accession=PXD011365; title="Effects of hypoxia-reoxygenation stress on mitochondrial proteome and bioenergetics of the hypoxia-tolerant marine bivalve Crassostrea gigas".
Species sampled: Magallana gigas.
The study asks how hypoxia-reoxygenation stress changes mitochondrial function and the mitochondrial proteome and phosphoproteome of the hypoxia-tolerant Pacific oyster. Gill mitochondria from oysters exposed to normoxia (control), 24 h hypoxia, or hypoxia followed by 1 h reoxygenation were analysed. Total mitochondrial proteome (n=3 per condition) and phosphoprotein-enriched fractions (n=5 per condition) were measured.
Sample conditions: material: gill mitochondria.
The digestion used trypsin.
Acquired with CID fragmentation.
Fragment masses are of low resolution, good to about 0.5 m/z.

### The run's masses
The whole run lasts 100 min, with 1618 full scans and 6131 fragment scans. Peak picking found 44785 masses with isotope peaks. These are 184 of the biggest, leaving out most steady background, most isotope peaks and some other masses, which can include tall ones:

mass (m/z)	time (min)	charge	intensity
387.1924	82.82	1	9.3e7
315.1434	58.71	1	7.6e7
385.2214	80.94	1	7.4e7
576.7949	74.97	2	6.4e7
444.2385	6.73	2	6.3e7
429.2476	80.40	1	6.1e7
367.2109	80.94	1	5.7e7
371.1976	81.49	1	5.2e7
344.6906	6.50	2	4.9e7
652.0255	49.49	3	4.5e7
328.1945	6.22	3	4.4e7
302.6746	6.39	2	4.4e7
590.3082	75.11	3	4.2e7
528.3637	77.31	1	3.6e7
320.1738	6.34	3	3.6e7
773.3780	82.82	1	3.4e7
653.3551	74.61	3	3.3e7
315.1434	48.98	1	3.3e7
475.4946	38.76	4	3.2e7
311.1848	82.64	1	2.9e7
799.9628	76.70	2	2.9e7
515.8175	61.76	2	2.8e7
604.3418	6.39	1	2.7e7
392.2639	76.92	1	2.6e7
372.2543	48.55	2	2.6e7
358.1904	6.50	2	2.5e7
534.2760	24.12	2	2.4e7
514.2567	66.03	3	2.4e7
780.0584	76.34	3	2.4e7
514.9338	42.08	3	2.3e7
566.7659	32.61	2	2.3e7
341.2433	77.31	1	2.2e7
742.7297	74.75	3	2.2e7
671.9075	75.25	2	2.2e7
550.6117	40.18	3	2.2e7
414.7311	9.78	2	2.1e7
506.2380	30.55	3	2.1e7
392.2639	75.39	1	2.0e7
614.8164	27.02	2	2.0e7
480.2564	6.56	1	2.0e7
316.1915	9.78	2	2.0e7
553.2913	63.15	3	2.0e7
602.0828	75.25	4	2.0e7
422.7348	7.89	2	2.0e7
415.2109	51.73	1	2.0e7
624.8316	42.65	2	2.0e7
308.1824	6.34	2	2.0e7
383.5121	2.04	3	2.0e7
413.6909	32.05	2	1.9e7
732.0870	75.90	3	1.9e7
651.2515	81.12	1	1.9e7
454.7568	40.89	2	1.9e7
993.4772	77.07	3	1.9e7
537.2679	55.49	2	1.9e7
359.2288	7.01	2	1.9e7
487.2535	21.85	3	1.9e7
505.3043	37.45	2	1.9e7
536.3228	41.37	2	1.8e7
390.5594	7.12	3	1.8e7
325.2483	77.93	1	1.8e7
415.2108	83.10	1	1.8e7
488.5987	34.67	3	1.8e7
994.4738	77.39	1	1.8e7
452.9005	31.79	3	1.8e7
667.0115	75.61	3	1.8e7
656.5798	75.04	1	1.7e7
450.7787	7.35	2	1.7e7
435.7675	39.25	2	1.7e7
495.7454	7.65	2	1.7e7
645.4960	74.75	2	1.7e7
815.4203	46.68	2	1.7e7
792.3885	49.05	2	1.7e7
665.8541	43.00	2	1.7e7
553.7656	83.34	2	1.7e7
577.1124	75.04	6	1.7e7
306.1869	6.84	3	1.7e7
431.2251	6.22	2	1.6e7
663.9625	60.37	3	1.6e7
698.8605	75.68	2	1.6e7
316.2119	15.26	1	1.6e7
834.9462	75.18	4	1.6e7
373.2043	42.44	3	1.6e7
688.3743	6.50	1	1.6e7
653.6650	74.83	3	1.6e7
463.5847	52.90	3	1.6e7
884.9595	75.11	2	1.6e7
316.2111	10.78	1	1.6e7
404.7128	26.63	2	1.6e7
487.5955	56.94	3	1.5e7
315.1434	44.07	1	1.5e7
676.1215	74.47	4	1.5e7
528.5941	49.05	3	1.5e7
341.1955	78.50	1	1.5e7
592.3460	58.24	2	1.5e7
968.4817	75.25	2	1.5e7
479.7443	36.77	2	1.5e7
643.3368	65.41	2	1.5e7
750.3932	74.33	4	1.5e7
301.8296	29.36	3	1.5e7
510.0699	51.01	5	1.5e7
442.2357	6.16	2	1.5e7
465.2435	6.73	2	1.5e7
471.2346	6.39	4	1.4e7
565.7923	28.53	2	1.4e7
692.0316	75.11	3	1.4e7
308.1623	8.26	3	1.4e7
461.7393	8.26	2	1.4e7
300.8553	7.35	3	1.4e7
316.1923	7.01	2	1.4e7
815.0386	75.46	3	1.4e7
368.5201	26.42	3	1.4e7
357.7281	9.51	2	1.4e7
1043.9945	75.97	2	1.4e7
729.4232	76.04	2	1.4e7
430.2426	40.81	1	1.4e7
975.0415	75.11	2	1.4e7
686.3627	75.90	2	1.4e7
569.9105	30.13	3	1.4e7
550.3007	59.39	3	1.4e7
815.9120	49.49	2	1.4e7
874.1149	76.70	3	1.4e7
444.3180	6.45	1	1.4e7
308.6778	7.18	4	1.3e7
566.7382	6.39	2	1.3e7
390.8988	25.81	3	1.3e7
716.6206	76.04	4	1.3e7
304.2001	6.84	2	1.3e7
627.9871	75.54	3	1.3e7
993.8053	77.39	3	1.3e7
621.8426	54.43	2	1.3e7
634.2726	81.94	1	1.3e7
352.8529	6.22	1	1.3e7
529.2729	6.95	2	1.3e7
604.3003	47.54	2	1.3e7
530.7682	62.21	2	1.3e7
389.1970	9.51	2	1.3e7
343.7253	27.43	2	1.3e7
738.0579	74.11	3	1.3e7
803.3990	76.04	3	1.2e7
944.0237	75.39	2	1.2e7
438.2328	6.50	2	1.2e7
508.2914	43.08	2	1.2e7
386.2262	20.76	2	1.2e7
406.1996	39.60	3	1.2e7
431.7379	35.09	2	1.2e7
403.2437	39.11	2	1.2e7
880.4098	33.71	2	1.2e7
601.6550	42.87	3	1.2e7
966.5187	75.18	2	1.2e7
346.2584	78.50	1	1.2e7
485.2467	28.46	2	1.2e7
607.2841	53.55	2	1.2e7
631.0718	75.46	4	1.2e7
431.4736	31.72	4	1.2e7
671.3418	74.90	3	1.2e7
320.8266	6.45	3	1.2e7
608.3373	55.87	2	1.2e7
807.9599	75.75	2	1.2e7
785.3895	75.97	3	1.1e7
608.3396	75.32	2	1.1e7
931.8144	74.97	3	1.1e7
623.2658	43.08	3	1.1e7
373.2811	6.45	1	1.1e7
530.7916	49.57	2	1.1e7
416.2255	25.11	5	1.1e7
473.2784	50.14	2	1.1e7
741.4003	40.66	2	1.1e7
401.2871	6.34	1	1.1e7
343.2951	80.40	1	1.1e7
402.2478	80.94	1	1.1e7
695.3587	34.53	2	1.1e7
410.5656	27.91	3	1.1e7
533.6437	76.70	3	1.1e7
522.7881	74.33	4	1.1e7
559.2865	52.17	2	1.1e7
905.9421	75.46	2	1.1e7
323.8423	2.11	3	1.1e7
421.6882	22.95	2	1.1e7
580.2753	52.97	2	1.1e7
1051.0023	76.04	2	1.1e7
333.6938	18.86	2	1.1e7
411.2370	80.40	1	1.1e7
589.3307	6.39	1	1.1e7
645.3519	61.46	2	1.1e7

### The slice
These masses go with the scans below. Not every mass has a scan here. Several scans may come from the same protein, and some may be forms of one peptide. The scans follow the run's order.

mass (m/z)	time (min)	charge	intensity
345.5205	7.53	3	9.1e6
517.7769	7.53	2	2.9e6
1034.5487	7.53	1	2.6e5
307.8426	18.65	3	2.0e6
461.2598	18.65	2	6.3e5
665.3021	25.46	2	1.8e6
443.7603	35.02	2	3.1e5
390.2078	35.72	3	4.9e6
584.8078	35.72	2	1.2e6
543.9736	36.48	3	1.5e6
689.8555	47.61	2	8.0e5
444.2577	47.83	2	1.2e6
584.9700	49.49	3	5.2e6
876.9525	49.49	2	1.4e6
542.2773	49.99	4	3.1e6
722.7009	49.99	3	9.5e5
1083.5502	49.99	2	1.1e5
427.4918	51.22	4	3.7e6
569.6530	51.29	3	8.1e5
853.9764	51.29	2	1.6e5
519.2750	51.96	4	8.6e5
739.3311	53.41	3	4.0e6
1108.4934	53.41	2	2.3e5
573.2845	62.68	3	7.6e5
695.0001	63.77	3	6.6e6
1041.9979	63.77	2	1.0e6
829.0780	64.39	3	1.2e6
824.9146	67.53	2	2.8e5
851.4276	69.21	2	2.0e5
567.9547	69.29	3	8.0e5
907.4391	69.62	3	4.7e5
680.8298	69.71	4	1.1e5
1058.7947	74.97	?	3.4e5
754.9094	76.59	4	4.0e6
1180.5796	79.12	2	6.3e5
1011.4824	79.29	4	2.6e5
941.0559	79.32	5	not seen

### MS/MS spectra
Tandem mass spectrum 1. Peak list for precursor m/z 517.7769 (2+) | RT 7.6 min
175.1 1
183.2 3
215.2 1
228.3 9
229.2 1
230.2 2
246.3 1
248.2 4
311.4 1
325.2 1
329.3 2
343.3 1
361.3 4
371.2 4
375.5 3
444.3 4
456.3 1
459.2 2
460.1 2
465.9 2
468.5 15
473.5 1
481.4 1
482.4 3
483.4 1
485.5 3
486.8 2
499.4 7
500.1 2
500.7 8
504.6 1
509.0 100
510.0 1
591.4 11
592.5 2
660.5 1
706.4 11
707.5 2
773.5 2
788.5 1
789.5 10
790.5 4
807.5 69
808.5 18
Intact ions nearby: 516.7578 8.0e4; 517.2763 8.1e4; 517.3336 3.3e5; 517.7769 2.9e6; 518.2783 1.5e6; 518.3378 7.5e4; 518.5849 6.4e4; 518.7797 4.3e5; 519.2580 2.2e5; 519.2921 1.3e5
Interpretation: VKTDSELSR
P(correct): 0.99
Ion assignments: 228.3: b2; 375.5: y3; 444.3: b4; 468.5: y8 2+; 509.0: prec-H2O 2+; 591.4: y5; 592.5: y5 13C; 706.4: y6; 707.5: y6 13C; 789.5: y7-H2O; 807.5: y7; 808.5: y7 13C

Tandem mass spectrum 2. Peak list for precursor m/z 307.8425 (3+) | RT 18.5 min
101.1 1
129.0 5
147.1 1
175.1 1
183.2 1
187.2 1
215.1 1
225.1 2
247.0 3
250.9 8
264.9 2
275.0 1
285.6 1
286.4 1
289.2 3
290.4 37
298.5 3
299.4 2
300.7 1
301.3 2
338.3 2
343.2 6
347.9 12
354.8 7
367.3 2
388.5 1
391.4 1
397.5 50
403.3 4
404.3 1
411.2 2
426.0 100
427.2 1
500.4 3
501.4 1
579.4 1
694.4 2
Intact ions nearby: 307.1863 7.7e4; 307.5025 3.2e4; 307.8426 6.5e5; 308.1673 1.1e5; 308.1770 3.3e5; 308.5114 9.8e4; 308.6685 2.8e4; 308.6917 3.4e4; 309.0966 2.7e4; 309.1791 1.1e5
Interpretation: AGVDYIRK
P(correct): 0.99
Ion assignments: 129.0: b2; 290.4: y4 2+; 301.3: b6-H2O 2+; 343.2: b4; 347.9: y5 2+; 397.5: y6 2+; 426.0: y7 2+

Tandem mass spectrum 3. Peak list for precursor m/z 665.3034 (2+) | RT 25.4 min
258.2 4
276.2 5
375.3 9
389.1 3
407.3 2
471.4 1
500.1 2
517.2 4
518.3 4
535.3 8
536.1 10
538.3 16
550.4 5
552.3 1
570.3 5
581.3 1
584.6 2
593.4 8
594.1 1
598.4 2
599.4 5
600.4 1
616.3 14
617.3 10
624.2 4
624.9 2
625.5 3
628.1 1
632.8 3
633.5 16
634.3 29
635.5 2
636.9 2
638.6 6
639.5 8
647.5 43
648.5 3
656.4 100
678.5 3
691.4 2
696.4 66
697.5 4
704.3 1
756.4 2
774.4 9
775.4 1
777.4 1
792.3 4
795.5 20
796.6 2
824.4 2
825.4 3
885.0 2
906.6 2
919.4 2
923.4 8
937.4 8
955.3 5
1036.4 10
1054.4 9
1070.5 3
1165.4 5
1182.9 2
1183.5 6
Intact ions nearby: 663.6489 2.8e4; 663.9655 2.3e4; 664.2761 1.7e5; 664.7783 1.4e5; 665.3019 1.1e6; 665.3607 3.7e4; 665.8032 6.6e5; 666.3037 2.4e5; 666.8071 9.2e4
Interpretation: GSDM[+15.9949]QVGTYVEK
P(correct): 0.99
Ion assignments: 258.2: y2-H2O; 276.2: y2; 375.3: y3; 389.1: b4-H2O; 407.3: b4; 517.2: b5-H2O; 518.3: b5-NH3; 535.3: b5; 536.1: y9 2+; 538.3: y4; 593.4: y10 2+; 616.3: b6-H2O; 634.3: b6; 635.5: b6 13C; 639.5: y5; 656.4: prec-H2O 2+; 678.5: y6-H2O; 691.4: b7; 696.4: y6; 697.5: y6 13C; 774.4: b8-H2O; 792.3: b8; 795.5: y7; 796.6: y7 13C; 923.4: y8; 937.4: b9-H2O; 955.3: b9; 1036.4: b10-H2O; 1054.4: b10; 1070.5: y9; 1165.4: b11-H2O; 1183.5: b11

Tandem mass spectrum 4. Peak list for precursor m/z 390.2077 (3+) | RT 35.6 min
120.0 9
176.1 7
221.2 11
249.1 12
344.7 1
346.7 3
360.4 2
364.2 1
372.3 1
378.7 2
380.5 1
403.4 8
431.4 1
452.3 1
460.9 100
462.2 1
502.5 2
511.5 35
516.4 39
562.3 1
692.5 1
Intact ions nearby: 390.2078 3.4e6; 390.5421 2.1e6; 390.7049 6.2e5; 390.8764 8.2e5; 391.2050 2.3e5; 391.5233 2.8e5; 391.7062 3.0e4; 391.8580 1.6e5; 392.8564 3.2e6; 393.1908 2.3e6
Interpretation: FTDINFAGKR
P(correct): 0.99
Ion assignments: 120.0: immonium F; 221.2: a2; 249.1: b2; 346.7: y6 2+; 360.4: y3; 364.2: b3; 403.4: y7 2+; 431.4: y4; 460.9: y8 2+; 502.5: y9-H2O 2+; 511.5: y9 2+; 692.5: y6

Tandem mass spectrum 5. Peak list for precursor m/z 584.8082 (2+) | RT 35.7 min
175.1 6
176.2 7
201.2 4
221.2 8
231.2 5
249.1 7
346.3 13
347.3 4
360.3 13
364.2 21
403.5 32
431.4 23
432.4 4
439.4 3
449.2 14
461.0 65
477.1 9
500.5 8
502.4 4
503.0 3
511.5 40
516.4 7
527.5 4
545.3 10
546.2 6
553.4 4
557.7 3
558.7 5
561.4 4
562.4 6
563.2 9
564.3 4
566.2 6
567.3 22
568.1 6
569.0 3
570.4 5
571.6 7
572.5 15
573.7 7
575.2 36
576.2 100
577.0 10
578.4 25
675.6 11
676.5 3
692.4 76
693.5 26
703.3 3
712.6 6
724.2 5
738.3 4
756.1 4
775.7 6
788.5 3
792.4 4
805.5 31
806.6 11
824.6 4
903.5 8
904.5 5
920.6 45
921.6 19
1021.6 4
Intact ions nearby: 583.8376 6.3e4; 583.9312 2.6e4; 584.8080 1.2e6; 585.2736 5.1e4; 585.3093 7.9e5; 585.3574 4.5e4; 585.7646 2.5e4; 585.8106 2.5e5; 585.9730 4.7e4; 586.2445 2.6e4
Same neutral mass as scan 4, in a different charge state and at about the same time. Shared peaks include that scan's b2, b3, y3, y4, y6, y7 2+, y8 2+ and y9 2+.
Interpretation: FTDINFAGKR
P(correct): 0.99
Ion assignments: 175.1: y1; 221.2: a2; 231.2: b2-H2O; 249.1: b2; 346.3: b3-H2O; 360.3: y3; 364.2: b3; 403.5: y7 2+; 431.4: y4; 432.4: y4 13C; 449.2: a4; 461.0: y8 2+; 511.5: y9 2+; 561.4: y5-NH3; 576.2: prec-H2O 2+; 578.4: y5; 692.4: y6; 693.5: y6 13C; 738.3: b6; 788.5: y7-NH3; 792.4: b7-NH3; 805.5: y7; 806.6: y7 13C; 903.5: y8-NH3; 904.5: y8-NH3 13C; 920.6: y8; 921.6: y8 13C; 1021.6: y9

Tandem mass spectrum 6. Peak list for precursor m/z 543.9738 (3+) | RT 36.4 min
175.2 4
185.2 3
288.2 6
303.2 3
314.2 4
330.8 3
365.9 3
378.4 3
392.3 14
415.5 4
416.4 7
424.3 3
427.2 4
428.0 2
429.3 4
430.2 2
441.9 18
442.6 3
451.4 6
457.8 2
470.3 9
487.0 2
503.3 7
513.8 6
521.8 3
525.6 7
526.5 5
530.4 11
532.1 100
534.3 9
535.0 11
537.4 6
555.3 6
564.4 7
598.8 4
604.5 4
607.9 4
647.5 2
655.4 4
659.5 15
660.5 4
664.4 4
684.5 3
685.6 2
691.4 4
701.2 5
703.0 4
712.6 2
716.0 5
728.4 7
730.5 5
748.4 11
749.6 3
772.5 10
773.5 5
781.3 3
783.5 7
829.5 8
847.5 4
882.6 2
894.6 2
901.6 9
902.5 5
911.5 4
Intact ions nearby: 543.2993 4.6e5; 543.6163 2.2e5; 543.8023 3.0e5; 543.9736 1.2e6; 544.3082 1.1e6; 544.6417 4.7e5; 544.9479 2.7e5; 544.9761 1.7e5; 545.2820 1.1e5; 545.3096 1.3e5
Interpretation: ALRPM[+15.9949]VVVGSTSLQR
P(correct): 0.99
Ion assignments: 175.2: y1; 185.2: b2; 303.2: y2; 392.3: b7 2+; 416.4: y3; 424.3: y8 2+; 441.9: b8 2+; 470.3: b9 2+; 503.3: y4; 604.5: y5; 684.5: b6; 691.4: y6; 748.4: y7; 749.6: y7 13C; 783.5: b7; 829.5: y8-H2O; 847.5: y8; 882.6: b8

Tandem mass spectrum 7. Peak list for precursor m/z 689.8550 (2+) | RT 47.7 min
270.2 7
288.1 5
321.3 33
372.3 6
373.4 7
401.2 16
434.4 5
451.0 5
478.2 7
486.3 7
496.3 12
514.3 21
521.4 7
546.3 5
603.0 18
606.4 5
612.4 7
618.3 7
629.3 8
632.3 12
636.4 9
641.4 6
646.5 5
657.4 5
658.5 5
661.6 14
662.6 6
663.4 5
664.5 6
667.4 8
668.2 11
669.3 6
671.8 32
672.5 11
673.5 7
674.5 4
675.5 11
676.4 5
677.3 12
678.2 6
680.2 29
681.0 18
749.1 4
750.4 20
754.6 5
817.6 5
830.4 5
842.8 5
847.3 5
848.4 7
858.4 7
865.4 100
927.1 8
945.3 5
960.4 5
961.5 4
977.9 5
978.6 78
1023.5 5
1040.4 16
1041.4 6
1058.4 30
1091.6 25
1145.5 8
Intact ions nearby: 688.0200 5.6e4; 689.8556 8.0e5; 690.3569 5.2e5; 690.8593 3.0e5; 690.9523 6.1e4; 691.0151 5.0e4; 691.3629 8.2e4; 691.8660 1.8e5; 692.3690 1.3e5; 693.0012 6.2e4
Interpretation: SSLLLDNDSISSK
P(correct): 0.99
Ion assignments: 270.2: b3-H2O; 288.1: b3; 321.3: y3; 373.4: a4; 401.2: b4; 434.4: y4; 486.3: a5; 496.3: b5-H2O; 514.3: b5; 521.4: y5; 546.3: y10 2+; 603.0: y11 2+; 618.3: y6-H2O; 629.3: b6; 636.4: y6; 646.5: y12 2+; 750.4: y7; 848.4: y8-NH3; 858.4: b8; 865.4: y8; 978.6: y9; 1040.4: b10-H2O; 1058.4: b10; 1091.6: y10; 1145.5: b11

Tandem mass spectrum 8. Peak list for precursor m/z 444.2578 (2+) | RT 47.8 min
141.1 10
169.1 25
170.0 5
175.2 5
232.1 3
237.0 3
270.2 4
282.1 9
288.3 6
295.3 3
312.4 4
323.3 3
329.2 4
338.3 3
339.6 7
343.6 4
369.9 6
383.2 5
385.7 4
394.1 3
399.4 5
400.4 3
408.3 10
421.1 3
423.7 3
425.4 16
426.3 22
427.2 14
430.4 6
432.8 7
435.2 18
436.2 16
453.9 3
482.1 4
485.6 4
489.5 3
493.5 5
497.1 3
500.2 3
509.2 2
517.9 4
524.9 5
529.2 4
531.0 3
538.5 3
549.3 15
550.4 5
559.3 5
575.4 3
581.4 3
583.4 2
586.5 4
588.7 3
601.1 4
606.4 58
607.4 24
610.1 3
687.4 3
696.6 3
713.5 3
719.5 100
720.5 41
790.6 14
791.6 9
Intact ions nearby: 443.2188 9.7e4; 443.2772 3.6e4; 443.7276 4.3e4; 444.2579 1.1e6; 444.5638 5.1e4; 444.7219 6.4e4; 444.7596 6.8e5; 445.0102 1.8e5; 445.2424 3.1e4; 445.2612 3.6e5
Interpretation: PAIGNFLR
P(correct): 0.99
Ion assignments: 141.1: a2; 169.1: b2; 175.2: y1; 270.2: y2-H2O; 282.1: b3; 288.3: y2; 425.4: a5; 549.3: y4; 550.4: y4 13C; 583.4: b6-NH3; 606.4: y5; 607.4: y5 13C; 713.5: b7; 719.5: y6; 720.5: y6 13C; 790.6: y7; 791.6: y7 13C

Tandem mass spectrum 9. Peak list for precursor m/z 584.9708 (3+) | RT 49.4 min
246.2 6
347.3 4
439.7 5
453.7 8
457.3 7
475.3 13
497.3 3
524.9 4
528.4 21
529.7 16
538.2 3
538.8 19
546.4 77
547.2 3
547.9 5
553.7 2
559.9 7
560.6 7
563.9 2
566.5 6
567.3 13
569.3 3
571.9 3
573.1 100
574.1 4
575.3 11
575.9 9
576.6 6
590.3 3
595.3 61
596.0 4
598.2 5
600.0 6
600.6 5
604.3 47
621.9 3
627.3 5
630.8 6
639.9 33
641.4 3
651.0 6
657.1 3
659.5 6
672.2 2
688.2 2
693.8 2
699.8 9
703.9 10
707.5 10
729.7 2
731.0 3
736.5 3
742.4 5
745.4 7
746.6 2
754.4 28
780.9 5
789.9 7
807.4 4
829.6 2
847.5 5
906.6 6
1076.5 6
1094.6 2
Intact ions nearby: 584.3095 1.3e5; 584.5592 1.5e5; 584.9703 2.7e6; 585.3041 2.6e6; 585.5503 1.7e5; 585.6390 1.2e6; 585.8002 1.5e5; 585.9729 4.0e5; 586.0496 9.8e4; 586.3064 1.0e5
Interpretation: DGQAIHNAVSTIAQTAR
P(correct): 0.99
Ion assignments: 246.2: y2; 347.3: y3; 453.7: b9 2+; 475.3: y4; 497.3: b10 2+; 528.4: y5-H2O; 538.8: b11-H2O 2+; 546.4: y5; 547.9: b11 2+; 566.5: y11 2+; 595.3: b12-H2O 2+; 604.3: b12 2+ or b6-H2O; 639.9: b13 2+; 641.4: y6-H2O; 659.5: y6; 703.9: b14 2+; 736.5: b7; 754.4: b15 2+; 807.4: b8; 847.5: y8; 906.6: b9; 1094.6: b11

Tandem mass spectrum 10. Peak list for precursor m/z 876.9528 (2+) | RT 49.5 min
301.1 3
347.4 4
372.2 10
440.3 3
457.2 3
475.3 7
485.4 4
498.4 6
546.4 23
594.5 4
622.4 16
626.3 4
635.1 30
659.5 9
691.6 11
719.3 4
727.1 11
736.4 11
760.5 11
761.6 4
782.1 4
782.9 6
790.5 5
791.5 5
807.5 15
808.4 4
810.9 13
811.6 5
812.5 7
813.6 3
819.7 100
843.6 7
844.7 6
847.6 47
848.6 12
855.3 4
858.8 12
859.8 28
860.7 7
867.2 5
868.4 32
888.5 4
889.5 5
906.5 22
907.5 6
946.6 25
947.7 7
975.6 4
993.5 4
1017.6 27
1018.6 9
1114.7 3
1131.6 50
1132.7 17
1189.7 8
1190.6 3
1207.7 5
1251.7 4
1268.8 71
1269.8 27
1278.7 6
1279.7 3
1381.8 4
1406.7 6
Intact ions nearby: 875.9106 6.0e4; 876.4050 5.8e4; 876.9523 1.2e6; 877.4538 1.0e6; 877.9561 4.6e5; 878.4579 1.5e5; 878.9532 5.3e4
The same neutral mass as scan 9, in a different charge state and at about the same time. The peaks in common include scan 9's b7, b8, b9, y3, y4, y5, y6 and y8.
Interpretation: DGQAIHNAVSTIAQTAR
P(correct): 0.99
Ion assignments: 301.1: b3; 347.4: y3; 372.2: b4; 475.3: y4; 485.4: b5; 546.4: y5; 594.5: a6; 622.4: b6; 635.1: y12 2+; 659.5: y6; 691.6: y13 2+; 719.3: b7-NH3; 727.1: y14 2+; 736.4: b7; 760.5: y7; 761.6: y7 13C; 790.5: b8-NH3; 807.5: b8; 808.4: b8 13C; 819.7: y16 2+; 847.6: y8; 848.6: y8 13C; 868.4: prec-H2O 2+; 888.5: b9-H2O; 889.5: b9-NH3; 906.5: b9; 907.5: b9 13C; 946.6: y9; 947.7: y9 13C; 975.6: b10-H2O; 993.5: b10; 1017.6: y10; 1018.6: y10 13C; 1114.7: y11-NH3; 1131.6: y11; 1132.7: y11 13C; 1189.7: b12-H2O; 1207.7: b12; 1251.7: y12-NH3; 1268.8: y12; 1269.8: y12 13C; 1278.7: b13; 1279.7: b13 13C; 1381.8: y13; 1406.7: b14

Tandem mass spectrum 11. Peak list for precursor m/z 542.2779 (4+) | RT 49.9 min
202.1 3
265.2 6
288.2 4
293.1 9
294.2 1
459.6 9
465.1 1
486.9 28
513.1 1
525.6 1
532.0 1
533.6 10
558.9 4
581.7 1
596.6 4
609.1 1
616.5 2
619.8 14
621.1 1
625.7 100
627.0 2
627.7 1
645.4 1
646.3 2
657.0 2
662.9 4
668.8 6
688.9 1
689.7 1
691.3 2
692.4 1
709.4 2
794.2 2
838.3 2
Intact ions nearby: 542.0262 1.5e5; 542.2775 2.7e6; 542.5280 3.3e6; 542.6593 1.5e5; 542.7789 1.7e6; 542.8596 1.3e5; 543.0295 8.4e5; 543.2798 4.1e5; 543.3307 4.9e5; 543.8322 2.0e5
Interpretation: YESLTDPSKLDSGKDLEIR
P(correct): 0.99
Ion assignments: 265.2: a2; 288.2: y2; 293.1: b2; 459.6: y8 2+; 486.9: y13 3+; 596.6: y16 3+; 619.8: y17-H2O 3+ or y17-NH3 3+; 625.7: b11 2+ or y17 3+; 691.3: b6-H2O; 692.4: b6-H2O 13C

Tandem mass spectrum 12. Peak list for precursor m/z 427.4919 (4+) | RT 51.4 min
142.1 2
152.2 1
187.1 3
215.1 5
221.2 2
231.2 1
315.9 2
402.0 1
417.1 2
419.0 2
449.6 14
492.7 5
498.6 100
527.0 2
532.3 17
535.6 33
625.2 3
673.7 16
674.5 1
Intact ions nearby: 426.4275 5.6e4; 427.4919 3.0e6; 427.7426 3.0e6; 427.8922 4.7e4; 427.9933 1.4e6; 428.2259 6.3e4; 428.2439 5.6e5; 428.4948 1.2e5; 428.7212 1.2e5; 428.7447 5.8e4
Interpretation: LTFPFVKDEAGNLKK
P(correct): 0.99
Ion assignments: 187.1: a2; 215.1: b2; 315.9: y6 2+; 449.6: y12 3+; 498.6: y13 3+; 532.3: y14 3+; 625.2: y11 2+; 673.7: y12 2+

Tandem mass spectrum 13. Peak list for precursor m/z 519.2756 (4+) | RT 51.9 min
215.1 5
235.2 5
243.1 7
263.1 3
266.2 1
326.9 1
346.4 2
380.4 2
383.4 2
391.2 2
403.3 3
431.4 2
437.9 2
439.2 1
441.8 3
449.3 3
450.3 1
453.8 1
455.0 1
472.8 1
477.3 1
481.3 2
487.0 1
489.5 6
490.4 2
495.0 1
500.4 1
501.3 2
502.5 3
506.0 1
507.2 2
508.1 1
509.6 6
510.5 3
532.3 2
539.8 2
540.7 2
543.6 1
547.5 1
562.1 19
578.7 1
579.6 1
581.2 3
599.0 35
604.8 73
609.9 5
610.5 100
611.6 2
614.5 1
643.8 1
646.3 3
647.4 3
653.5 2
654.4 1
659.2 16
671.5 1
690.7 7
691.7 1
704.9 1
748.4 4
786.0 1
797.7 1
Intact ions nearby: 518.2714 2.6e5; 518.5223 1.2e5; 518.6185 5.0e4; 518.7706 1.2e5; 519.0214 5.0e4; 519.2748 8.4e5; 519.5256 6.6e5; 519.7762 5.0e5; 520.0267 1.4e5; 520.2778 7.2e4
Interpretation: VYQLENIKPDDLDKVER
P(correct): 0.99
Ion assignments: 235.2: a2; 263.1: b2; 380.4: y6 2+; 403.3: y3; 562.1: y14 3+; 604.8: y15 3+; 646.3: y5; 659.2: y16 3+

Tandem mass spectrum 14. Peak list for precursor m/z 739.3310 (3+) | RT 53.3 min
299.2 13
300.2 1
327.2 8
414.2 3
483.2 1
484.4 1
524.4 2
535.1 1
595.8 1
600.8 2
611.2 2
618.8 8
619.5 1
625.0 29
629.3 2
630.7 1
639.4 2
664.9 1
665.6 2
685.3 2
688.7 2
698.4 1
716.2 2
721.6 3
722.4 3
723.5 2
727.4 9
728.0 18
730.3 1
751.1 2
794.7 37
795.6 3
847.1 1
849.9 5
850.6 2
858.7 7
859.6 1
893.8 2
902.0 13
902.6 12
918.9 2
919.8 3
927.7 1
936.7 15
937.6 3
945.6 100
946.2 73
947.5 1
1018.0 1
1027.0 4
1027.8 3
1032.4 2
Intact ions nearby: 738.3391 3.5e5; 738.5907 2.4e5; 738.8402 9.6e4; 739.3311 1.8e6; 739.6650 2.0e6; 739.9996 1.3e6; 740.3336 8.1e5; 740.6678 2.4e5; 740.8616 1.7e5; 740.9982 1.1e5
Interpretation: YYSSQSGDEMTSLKDYVSR
P(correct): 0.99
Ion assignments: 299.2: a2; 327.2: b2; 414.2: b3; 524.4: y4; 629.3: b5; 639.4: y5; 751.1: y13 2+; 794.7: y14 2+; 858.7: y15 2+; 902.0: y16 2+; 936.7: y17-H2O 2+ or y17-NH3 2+; 945.6: y17 2+; 1027.0: y18 2+

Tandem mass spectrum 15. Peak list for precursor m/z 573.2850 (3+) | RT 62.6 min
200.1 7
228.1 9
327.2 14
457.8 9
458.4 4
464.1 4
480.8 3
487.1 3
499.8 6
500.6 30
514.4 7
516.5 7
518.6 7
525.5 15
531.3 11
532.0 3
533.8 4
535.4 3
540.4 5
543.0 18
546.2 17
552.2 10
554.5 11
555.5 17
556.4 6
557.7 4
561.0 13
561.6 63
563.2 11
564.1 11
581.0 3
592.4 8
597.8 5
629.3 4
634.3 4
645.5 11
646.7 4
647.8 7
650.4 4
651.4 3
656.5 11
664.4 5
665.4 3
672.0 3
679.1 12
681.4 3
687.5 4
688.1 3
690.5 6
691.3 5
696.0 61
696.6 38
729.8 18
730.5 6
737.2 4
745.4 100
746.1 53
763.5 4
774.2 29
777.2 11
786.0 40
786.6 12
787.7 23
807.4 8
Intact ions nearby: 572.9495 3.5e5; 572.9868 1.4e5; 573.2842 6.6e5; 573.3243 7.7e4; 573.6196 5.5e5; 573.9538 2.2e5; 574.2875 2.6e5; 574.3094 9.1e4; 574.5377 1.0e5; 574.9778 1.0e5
Against scan 3, the neutral mass is about 388.24 Da heavier. Recurring here: that scan's b6. Shifted by that mass, divided by the ion's charge: that scan's y2 to 664.4 (y5 here), y3 to 763.5 (y6 here), y9 2+ to 729.8 (y12 2+ here), y10 2+ to 787.7 (y13 2+ here).
Interpretation: GSDM[+15.9949]QVGTYVEKLFK
P(correct): 0.99
Ion assignments: 514.4: y8 2+; 525.5: y13 3+; 543.0: y9 2+; 554.5: y14 3+; 634.3: b6; 656.5: y11 2+ or b12 2+; 664.4: y5; 729.8: y12 2+; 763.5: y6; 786.6: b14 2+; 787.7: y13 2+

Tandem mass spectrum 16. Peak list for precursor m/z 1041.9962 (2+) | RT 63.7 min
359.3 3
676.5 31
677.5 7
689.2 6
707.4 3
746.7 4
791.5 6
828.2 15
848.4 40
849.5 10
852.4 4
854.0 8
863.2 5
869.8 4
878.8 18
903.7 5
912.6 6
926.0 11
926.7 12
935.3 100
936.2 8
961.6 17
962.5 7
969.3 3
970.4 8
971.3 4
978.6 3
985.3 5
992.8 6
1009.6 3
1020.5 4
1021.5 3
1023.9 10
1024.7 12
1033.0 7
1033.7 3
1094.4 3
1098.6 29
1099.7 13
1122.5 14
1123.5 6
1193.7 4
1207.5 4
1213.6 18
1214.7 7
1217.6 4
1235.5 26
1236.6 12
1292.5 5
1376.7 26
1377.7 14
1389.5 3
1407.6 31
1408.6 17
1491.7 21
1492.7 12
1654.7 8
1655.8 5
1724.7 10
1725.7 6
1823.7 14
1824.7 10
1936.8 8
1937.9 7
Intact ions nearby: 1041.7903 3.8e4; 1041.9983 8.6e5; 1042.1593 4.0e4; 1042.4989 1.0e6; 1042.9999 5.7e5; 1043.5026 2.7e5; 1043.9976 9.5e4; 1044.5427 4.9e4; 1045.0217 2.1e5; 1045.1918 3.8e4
Interpretation: VDLTYDYDHLGDSTEVLK
P(correct): 0.99
Ion assignments: 359.3: y3; 676.5: y6; 677.5: y6 13C; 689.2: b6-H2O; 707.4: b6; 791.5: y7; 828.2: y14 2+; 848.4: y8; 849.5: y8 13C; 852.4: b7-H2O; 878.8: y15 2+; 926.0: y16-H2O 2+; 935.3: y16 2+; 961.6: y9; 962.5: y9 13C; 985.3: b8; 1033.0: prec-H2O 2+; 1094.4: a9; 1098.6: y10; 1099.7: y10 13C; 1122.5: b9; 1123.5: b9 13C; 1207.5: a10; 1213.6: y11; 1214.7: y11 13C; 1217.6: b10-H2O; 1235.5: b10; 1236.6: b10 13C; 1292.5: b11; 1376.7: y12; 1377.7: y12 13C; 1389.5: b12-H2O; 1407.6: b12; 1408.6: b12 13C; 1491.7: y13; 1492.7: y13 13C; 1654.7: y14; 1655.8: y14 13C; 1724.7: b15; 1725.7: b15 13C; 1823.7: b16; 1824.7: b16 13C; 1936.8: b17; 1937.9: b17 13C

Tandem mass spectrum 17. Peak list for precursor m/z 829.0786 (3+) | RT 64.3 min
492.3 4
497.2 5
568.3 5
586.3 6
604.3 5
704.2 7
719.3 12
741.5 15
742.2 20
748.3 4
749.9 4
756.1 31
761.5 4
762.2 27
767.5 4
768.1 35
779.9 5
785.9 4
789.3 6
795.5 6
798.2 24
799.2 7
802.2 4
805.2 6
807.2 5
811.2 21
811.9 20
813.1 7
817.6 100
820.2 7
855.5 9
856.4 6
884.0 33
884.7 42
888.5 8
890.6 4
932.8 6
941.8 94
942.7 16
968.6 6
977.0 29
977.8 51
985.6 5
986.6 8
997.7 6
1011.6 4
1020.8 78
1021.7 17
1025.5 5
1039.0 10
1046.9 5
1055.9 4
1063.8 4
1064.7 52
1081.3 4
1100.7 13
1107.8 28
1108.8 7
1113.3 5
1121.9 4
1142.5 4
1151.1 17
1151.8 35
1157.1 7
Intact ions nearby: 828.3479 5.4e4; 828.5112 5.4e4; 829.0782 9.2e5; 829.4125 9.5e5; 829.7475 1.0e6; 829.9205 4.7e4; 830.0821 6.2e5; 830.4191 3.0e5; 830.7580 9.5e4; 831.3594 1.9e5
Interpretation: LASSSSADGDLPGVGAVLGSHDFTPK
P(correct): 0.99
Ion assignments: 492.3: y4; 604.3: b7; 719.3: b8; 741.5: y15 2+; 768.1: y24 3+; 798.2: y16 2+; 855.5: y17 2+; 884.0: y18 2+; 888.5: y8; 941.8: y19 2+; 977.0: y20 2+; 1020.8: y21 2+; 1100.7: y10; 1107.8: y23 2+; 1151.1: y24 2+

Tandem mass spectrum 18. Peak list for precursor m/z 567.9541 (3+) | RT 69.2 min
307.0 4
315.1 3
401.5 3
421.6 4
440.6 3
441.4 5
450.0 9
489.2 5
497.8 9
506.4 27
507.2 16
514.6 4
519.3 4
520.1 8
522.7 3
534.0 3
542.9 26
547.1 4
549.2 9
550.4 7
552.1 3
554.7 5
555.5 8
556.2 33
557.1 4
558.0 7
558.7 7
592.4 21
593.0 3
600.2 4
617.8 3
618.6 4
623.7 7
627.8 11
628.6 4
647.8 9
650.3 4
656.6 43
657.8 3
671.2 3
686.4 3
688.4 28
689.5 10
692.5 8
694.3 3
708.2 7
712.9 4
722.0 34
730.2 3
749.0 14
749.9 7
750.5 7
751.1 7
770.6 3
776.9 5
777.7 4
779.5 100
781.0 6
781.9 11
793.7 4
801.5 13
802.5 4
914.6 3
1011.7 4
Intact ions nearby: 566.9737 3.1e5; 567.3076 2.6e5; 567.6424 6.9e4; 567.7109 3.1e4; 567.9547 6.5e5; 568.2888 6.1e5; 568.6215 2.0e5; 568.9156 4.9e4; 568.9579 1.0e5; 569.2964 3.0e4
Against scan 15, the neutral mass is about 15.99 Da lighter. The peaks in common include that scan's y9 2+. Moved by the same mass, divided by the ion's charge: scan 15's y12 2+ to 722.0, y13 2+ to 779.5, y14 3+ to 549.2.
Interpretation: GSDMQVGTYVEKLFK
P(correct): 0.99
Ion assignments: 542.9: y9 2+; 549.2: y14 3+; 592.4: y10 2+; 600.2: b6-H2O; 656.6: y11 2+; 722.0: y12 2+; 779.5: y13 2+

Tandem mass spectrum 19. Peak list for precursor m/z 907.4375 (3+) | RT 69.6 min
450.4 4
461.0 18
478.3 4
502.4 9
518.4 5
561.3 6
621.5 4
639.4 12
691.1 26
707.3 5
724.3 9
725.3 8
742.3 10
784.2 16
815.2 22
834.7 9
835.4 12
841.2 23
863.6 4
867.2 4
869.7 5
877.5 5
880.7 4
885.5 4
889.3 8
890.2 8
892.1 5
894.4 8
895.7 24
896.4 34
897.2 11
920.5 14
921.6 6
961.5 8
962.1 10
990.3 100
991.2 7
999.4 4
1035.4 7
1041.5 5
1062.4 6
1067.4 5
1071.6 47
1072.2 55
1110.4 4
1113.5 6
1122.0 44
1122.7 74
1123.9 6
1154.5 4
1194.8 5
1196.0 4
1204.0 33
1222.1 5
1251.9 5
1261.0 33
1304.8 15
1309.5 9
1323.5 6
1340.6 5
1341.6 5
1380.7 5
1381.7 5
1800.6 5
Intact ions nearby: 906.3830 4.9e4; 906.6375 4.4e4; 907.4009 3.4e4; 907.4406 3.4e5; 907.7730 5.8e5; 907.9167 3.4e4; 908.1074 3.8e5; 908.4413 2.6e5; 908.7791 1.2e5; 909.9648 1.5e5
Interpretation: ISNYTYGIQNWPTFDPAIHPEEK
P(correct): 0.99
Ion assignments: 461.0: y8 2+ or y12 3+; 478.3: b4; 502.4: y4; 518.4: y9 2+; 639.4: y5; 691.1: y12 2+; 724.3: b6-H2O; 742.3: b6; 784.2: y13 2+; 834.7: b14-H2O 2+ or y21-H2O 3+; 841.2: y14 2+; 892.1: b15-H2O 2+; 894.4: b8-H2O; 920.5: y8; 921.6: y8 13C; 961.5: y16 2+; 990.3: y17 2+; 1035.4: y9; 1041.5: b18 2+; 1071.6: y18 2+; 1110.4: b19 2+; 1122.0: y19 2+; 1154.5: b10; 1204.0: y20 2+; 1261.0: y21 2+; 1340.6: b11; 1341.6: b11 13C; 1380.7: y12; 1381.7: y12 13C

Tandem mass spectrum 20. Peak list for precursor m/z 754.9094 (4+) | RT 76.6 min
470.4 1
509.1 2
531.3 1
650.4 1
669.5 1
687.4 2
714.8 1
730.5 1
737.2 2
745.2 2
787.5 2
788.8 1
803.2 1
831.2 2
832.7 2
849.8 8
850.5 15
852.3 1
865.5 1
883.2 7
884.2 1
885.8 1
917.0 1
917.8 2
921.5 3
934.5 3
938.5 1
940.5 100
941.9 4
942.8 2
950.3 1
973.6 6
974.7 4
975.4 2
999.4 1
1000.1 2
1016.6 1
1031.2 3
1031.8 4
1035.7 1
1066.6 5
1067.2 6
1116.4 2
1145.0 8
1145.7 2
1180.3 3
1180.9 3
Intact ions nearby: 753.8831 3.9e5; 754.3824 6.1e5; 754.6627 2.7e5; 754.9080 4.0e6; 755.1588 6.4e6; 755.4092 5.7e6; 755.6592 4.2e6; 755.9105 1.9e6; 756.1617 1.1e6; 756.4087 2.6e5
Interpretation: NTVSEASVTVKGLDYVVLTVMVNQGVHR isolated at M+1
P(correct): 0.35
Lower-ranked matches: something else (prob. 0.65)
Ion assignments: 850.5: b24 3+; 934.5: y26 3+; 940.5: y8; 1116.4: b11

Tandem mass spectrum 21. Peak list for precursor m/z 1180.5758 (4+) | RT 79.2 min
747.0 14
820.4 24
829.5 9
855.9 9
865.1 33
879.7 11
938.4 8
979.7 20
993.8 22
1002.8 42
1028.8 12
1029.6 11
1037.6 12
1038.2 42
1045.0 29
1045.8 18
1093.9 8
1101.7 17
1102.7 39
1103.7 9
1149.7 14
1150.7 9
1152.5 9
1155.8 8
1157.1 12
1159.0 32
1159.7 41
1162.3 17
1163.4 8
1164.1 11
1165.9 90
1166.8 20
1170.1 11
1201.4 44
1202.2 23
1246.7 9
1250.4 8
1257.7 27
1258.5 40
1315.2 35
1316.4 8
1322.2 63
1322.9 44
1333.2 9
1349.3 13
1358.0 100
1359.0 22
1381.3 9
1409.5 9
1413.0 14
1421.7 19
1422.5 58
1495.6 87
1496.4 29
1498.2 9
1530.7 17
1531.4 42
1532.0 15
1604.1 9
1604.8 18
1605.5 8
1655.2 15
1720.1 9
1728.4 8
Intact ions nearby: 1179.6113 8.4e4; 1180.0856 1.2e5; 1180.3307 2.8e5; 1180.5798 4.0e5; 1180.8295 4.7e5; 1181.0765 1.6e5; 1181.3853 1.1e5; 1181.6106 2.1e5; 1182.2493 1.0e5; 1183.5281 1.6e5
Interpretation: PEPEHM[+15.9949]EEGEVETFAFQAEIAQLMSLIINTFYSNKEIFLR isolated at M+2
P(correct): 0.80
Lower-ranked matches: something else (prob. 0.20)
Ion assignments: 829.5: b14 2+; 865.1: b15 2+; 879.7: y14 2+; 938.4: b16 2+; 979.7: y16 2+; 1002.8: b17 2+; 1038.2: b18 2+; 1045.0: y17 2+; 1101.7: y18 2+; 1102.7: b19 2+; 1152.5: y9-NH3; 1159.0: b20 2+; 1165.9: y19 2+; 1201.4: y20 2+; 1250.4: b22-NH3 2+; 1257.7: y21 2+; 1258.5: b22 2+; 1315.2: b23 2+; 1322.2: y22 2+; 1358.0: y23 2+; 1409.5: b12; 1421.7: y24 2+; 1495.6: y25 2+; 1530.7: y26 2+; 1532.0: y12; 1604.8: y27 2+; 1655.2: y28 2+; 1728.4: b15

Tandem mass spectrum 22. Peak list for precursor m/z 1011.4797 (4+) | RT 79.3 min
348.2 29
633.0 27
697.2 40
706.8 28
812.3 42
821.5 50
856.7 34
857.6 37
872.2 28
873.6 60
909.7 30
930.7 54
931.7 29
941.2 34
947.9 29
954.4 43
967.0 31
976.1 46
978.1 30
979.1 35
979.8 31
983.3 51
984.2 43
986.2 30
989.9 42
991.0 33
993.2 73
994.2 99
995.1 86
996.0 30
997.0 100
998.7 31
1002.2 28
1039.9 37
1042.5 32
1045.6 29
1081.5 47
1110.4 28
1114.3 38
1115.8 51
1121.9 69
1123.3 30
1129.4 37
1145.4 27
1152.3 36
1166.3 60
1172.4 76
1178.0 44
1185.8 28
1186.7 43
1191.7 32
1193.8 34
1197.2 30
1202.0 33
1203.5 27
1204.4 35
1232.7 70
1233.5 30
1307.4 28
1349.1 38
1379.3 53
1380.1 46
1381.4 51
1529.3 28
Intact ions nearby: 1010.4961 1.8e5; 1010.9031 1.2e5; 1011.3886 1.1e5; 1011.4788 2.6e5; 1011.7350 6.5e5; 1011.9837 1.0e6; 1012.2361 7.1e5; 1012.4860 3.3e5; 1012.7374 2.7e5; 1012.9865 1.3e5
Interpretation: PEPEHMEEGEVETFAFQAEIAQLMSLIINTFYSNK
P(correct): 0.90
Ion assignments: 348.2: y3; 633.0: b11 2+; 697.2: b12 2+; 821.5: b14 2+; 872.2: y15 2+; 873.6: y7; 986.2: y8 or b17-NH3 2+; 993.2: y17 2+; 1166.3: y20 2+; 1186.7: b21 2+; 1202.0: y21 2+; 1307.4: b23 2+; 1529.3: b27 2+

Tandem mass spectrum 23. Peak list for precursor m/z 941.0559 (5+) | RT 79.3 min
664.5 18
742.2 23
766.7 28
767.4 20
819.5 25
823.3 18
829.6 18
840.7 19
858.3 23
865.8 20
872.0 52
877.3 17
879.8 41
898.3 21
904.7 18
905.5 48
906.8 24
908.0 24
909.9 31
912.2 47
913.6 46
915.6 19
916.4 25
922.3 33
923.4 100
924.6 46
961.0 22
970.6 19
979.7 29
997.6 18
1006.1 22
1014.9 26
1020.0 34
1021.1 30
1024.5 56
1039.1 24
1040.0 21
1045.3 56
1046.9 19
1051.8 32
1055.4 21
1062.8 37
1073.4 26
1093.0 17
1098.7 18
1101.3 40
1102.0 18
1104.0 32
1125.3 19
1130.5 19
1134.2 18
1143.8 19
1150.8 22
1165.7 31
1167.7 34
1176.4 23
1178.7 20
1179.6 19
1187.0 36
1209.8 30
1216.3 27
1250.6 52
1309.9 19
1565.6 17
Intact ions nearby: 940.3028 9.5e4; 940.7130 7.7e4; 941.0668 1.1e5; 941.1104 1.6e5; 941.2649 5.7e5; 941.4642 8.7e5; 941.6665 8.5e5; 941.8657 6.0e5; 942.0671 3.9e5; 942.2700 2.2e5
Interpretation: PEPEHMEEGEVETFAFQAEIAQLMSLIINTFYSNKEIFLR
P(correct): 0.60
Lower-ranked matches: something else (prob. 0.40)
Ion assignments: 766.7: y12 2+; 879.8: y14 2+; 979.7: y16 2+; 1045.3: y17 2+; 1104.0: y28 3+; 1165.7: y19 2+ or b10; 1187.0: b21 2+; 1250.6: b22 2+

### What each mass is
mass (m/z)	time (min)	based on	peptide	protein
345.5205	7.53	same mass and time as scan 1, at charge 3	VKTDSELSR	NADH-ubiquinone oxidoreductase 75 kDa subunit, mitochondrial (A0A8W8M7J7)
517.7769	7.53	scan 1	VKTDSELSR	NADH-ubiquinone oxidoreductase 75 kDa subunit, mitochondrial (A0A8W8M7J7)
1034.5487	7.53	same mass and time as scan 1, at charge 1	VKTDSELSR	NADH-ubiquinone oxidoreductase 75 kDa subunit, mitochondrial (A0A8W8M7J7)
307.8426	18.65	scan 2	AGVDYIRK	NADH-ubiquinone oxidoreductase 75 kDa subunit, mitochondrial (A0A8W8M7J7)
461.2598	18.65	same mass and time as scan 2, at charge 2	AGVDYIRK	NADH-ubiquinone oxidoreductase 75 kDa subunit, mitochondrial (A0A8W8M7J7)
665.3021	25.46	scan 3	GSDM[+15.9949]QVGTYVEK	NADH-ubiquinone oxidoreductase 75 kDa subunit, mitochondrial (A0A8W8M7J7)
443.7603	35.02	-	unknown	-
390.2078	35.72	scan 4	FTDINFAGKR	NADH-ubiquinone oxidoreductase 75 kDa subunit, mitochondrial (A0A8W8M7J7)
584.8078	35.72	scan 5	FTDINFAGKR	NADH-ubiquinone oxidoreductase 75 kDa subunit, mitochondrial (A0A8W8M7J7)
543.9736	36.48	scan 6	ALRPM[+15.9949]VVVGSTSLQR	NADH-ubiquinone oxidoreductase 75 kDa subunit, mitochondrial (A0A8W8M7J7)
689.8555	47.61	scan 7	SSLLLDNDSISSK	EGF-like domain-containing protein (A0A8W8MS51)
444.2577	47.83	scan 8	PAIGNFLR	Dipeptidyl peptidase 3 (K1QR72)
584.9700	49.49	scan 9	DGQAIHNAVSTIAQTAR	a variant or close relative of NADH-ubiquinone oxidoreductase 75 kDa subunit, mitochondrial (A0A8W8M7J7)
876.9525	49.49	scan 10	DGQAIHNAVSTIAQTAR	a variant or close relative of NADH-ubiquinone oxidoreductase 75 kDa subunit, mitochondrial (A0A8W8M7J7)
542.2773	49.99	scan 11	YESLTDPSKLDSGKDLEIR	Heat shock protein HSP 90-alpha 1 (K1PNQ5)
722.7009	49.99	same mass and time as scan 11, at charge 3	YESLTDPSKLDSGKDLEIR	Heat shock protein HSP 90-alpha 1 (K1PNQ5)
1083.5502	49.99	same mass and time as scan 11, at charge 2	YESLTDPSKLDSGKDLEIR	Heat shock protein HSP 90-alpha 1 (K1PNQ5)
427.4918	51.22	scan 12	LTFPFVKDEAGNLKK	NADH-ubiquinone oxidoreductase 75 kDa subunit, mitochondrial (A0A8W8M7J7)
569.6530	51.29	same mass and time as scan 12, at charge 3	LTFPFVKDEAGNLKK	NADH-ubiquinone oxidoreductase 75 kDa subunit, mitochondrial (A0A8W8M7J7)
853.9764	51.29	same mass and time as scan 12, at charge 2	LTFPFVKDEAGNLKK	NADH-ubiquinone oxidoreductase 75 kDa subunit, mitochondrial (A0A8W8M7J7)
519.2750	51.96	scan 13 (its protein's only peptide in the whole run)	VYQLENIKPDDLDKVER	Docking protein 1 (K1Q7H3) (rests on one peptide)
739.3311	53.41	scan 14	YYSSQSGDEMTSLKDYVSR	Heat shock protein HSP 90-alpha 1 (K1PNQ5)
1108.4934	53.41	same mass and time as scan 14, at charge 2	YYSSQSGDEMTSLKDYVSR	Heat shock protein HSP 90-alpha 1 (K1PNQ5)
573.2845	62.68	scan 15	GSDM[+15.9949]QVGTYVEKLFK	NADH-ubiquinone oxidoreductase 75 kDa subunit, mitochondrial (A0A8W8M7J7)
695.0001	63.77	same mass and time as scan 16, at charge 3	VDLTYDYDHLGDSTEVLK	NADH-ubiquinone oxidoreductase 75 kDa subunit, mitochondrial (A0A8W8M7J7)
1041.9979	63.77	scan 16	VDLTYDYDHLGDSTEVLK	NADH-ubiquinone oxidoreductase 75 kDa subunit, mitochondrial (A0A8W8M7J7)
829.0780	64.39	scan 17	LASSSSADGDLPGVGAVLGSHDFTPK	Dipeptidyl peptidase 3 (K1QR72)
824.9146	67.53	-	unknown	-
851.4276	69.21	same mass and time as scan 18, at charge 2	GSDMQVGTYVEKLFK	NADH-ubiquinone oxidoreductase 75 kDa subunit, mitochondrial (A0A8W8M7J7)
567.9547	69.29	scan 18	GSDMQVGTYVEKLFK	NADH-ubiquinone oxidoreductase 75 kDa subunit, mitochondrial (A0A8W8M7J7)
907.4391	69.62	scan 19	ISNYTYGIQNWPTFDPAIHPEEK	Heat shock 70 kDa protein 12B (A0A8W8L1B7)
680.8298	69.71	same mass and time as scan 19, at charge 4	ISNYTYGIQNWPTFDPAIHPEEK	Heat shock 70 kDa protein 12B (A0A8W8L1B7)
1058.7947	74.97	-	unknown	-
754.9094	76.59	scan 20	NTVSEASVTVKGLDYVVLTVMVNQGVHR isolated at M+1 (only a guess)	EGF-like domain-containing protein (A0A8W8MS51), if the peptide is right
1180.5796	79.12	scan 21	PEPEHM[+15.9949]EEGEVETFAFQAEIAQLMSLIINTFYSNKEIFLR isolated at M+2 (uncertain)	Heat shock protein HSP 90-alpha 1 (K1PNQ5), if the peptide is right
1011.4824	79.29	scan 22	PEPEHMEEGEVETFAFQAEIAQLMSLIINTFYSNK	Heat shock protein HSP 90-alpha 1 (K1PNQ5)
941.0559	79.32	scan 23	PEPEHMEEGEVETFAFQAEIAQLMSLIINTFYSNKEIFLR (uncertain)	Heat shock protein HSP 90-alpha 1 (K1PNQ5), if the peptide is right

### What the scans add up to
- Scans 1, 2, 3, 4, 5, 6, 9, 10, 12, 15, 16 and 18: 9 peptides of NADH-ubiquinone oxidoreductase 75 kDa subunit, mitochondrial (A0A8W8M7J7, Magallana gigas) or of its close relatives.
- Scans 8 and 17: 2 peptides of Dipeptidyl peptidase 3 (CGI_10017163, K1QR72, Magallana gigas). These scans cover residues 235-260 and 638-645 of its 749 residues.
- Scans 11, 14 and 22: 3 peptides of Heat shock protein HSP 90-alpha 1 (CGI_10017621, K1PNQ5, Magallana gigas). These scans cover residues 2-36, 56-74 and 456-474 of its 722 residues. Scans 21 and 23 may belong here too.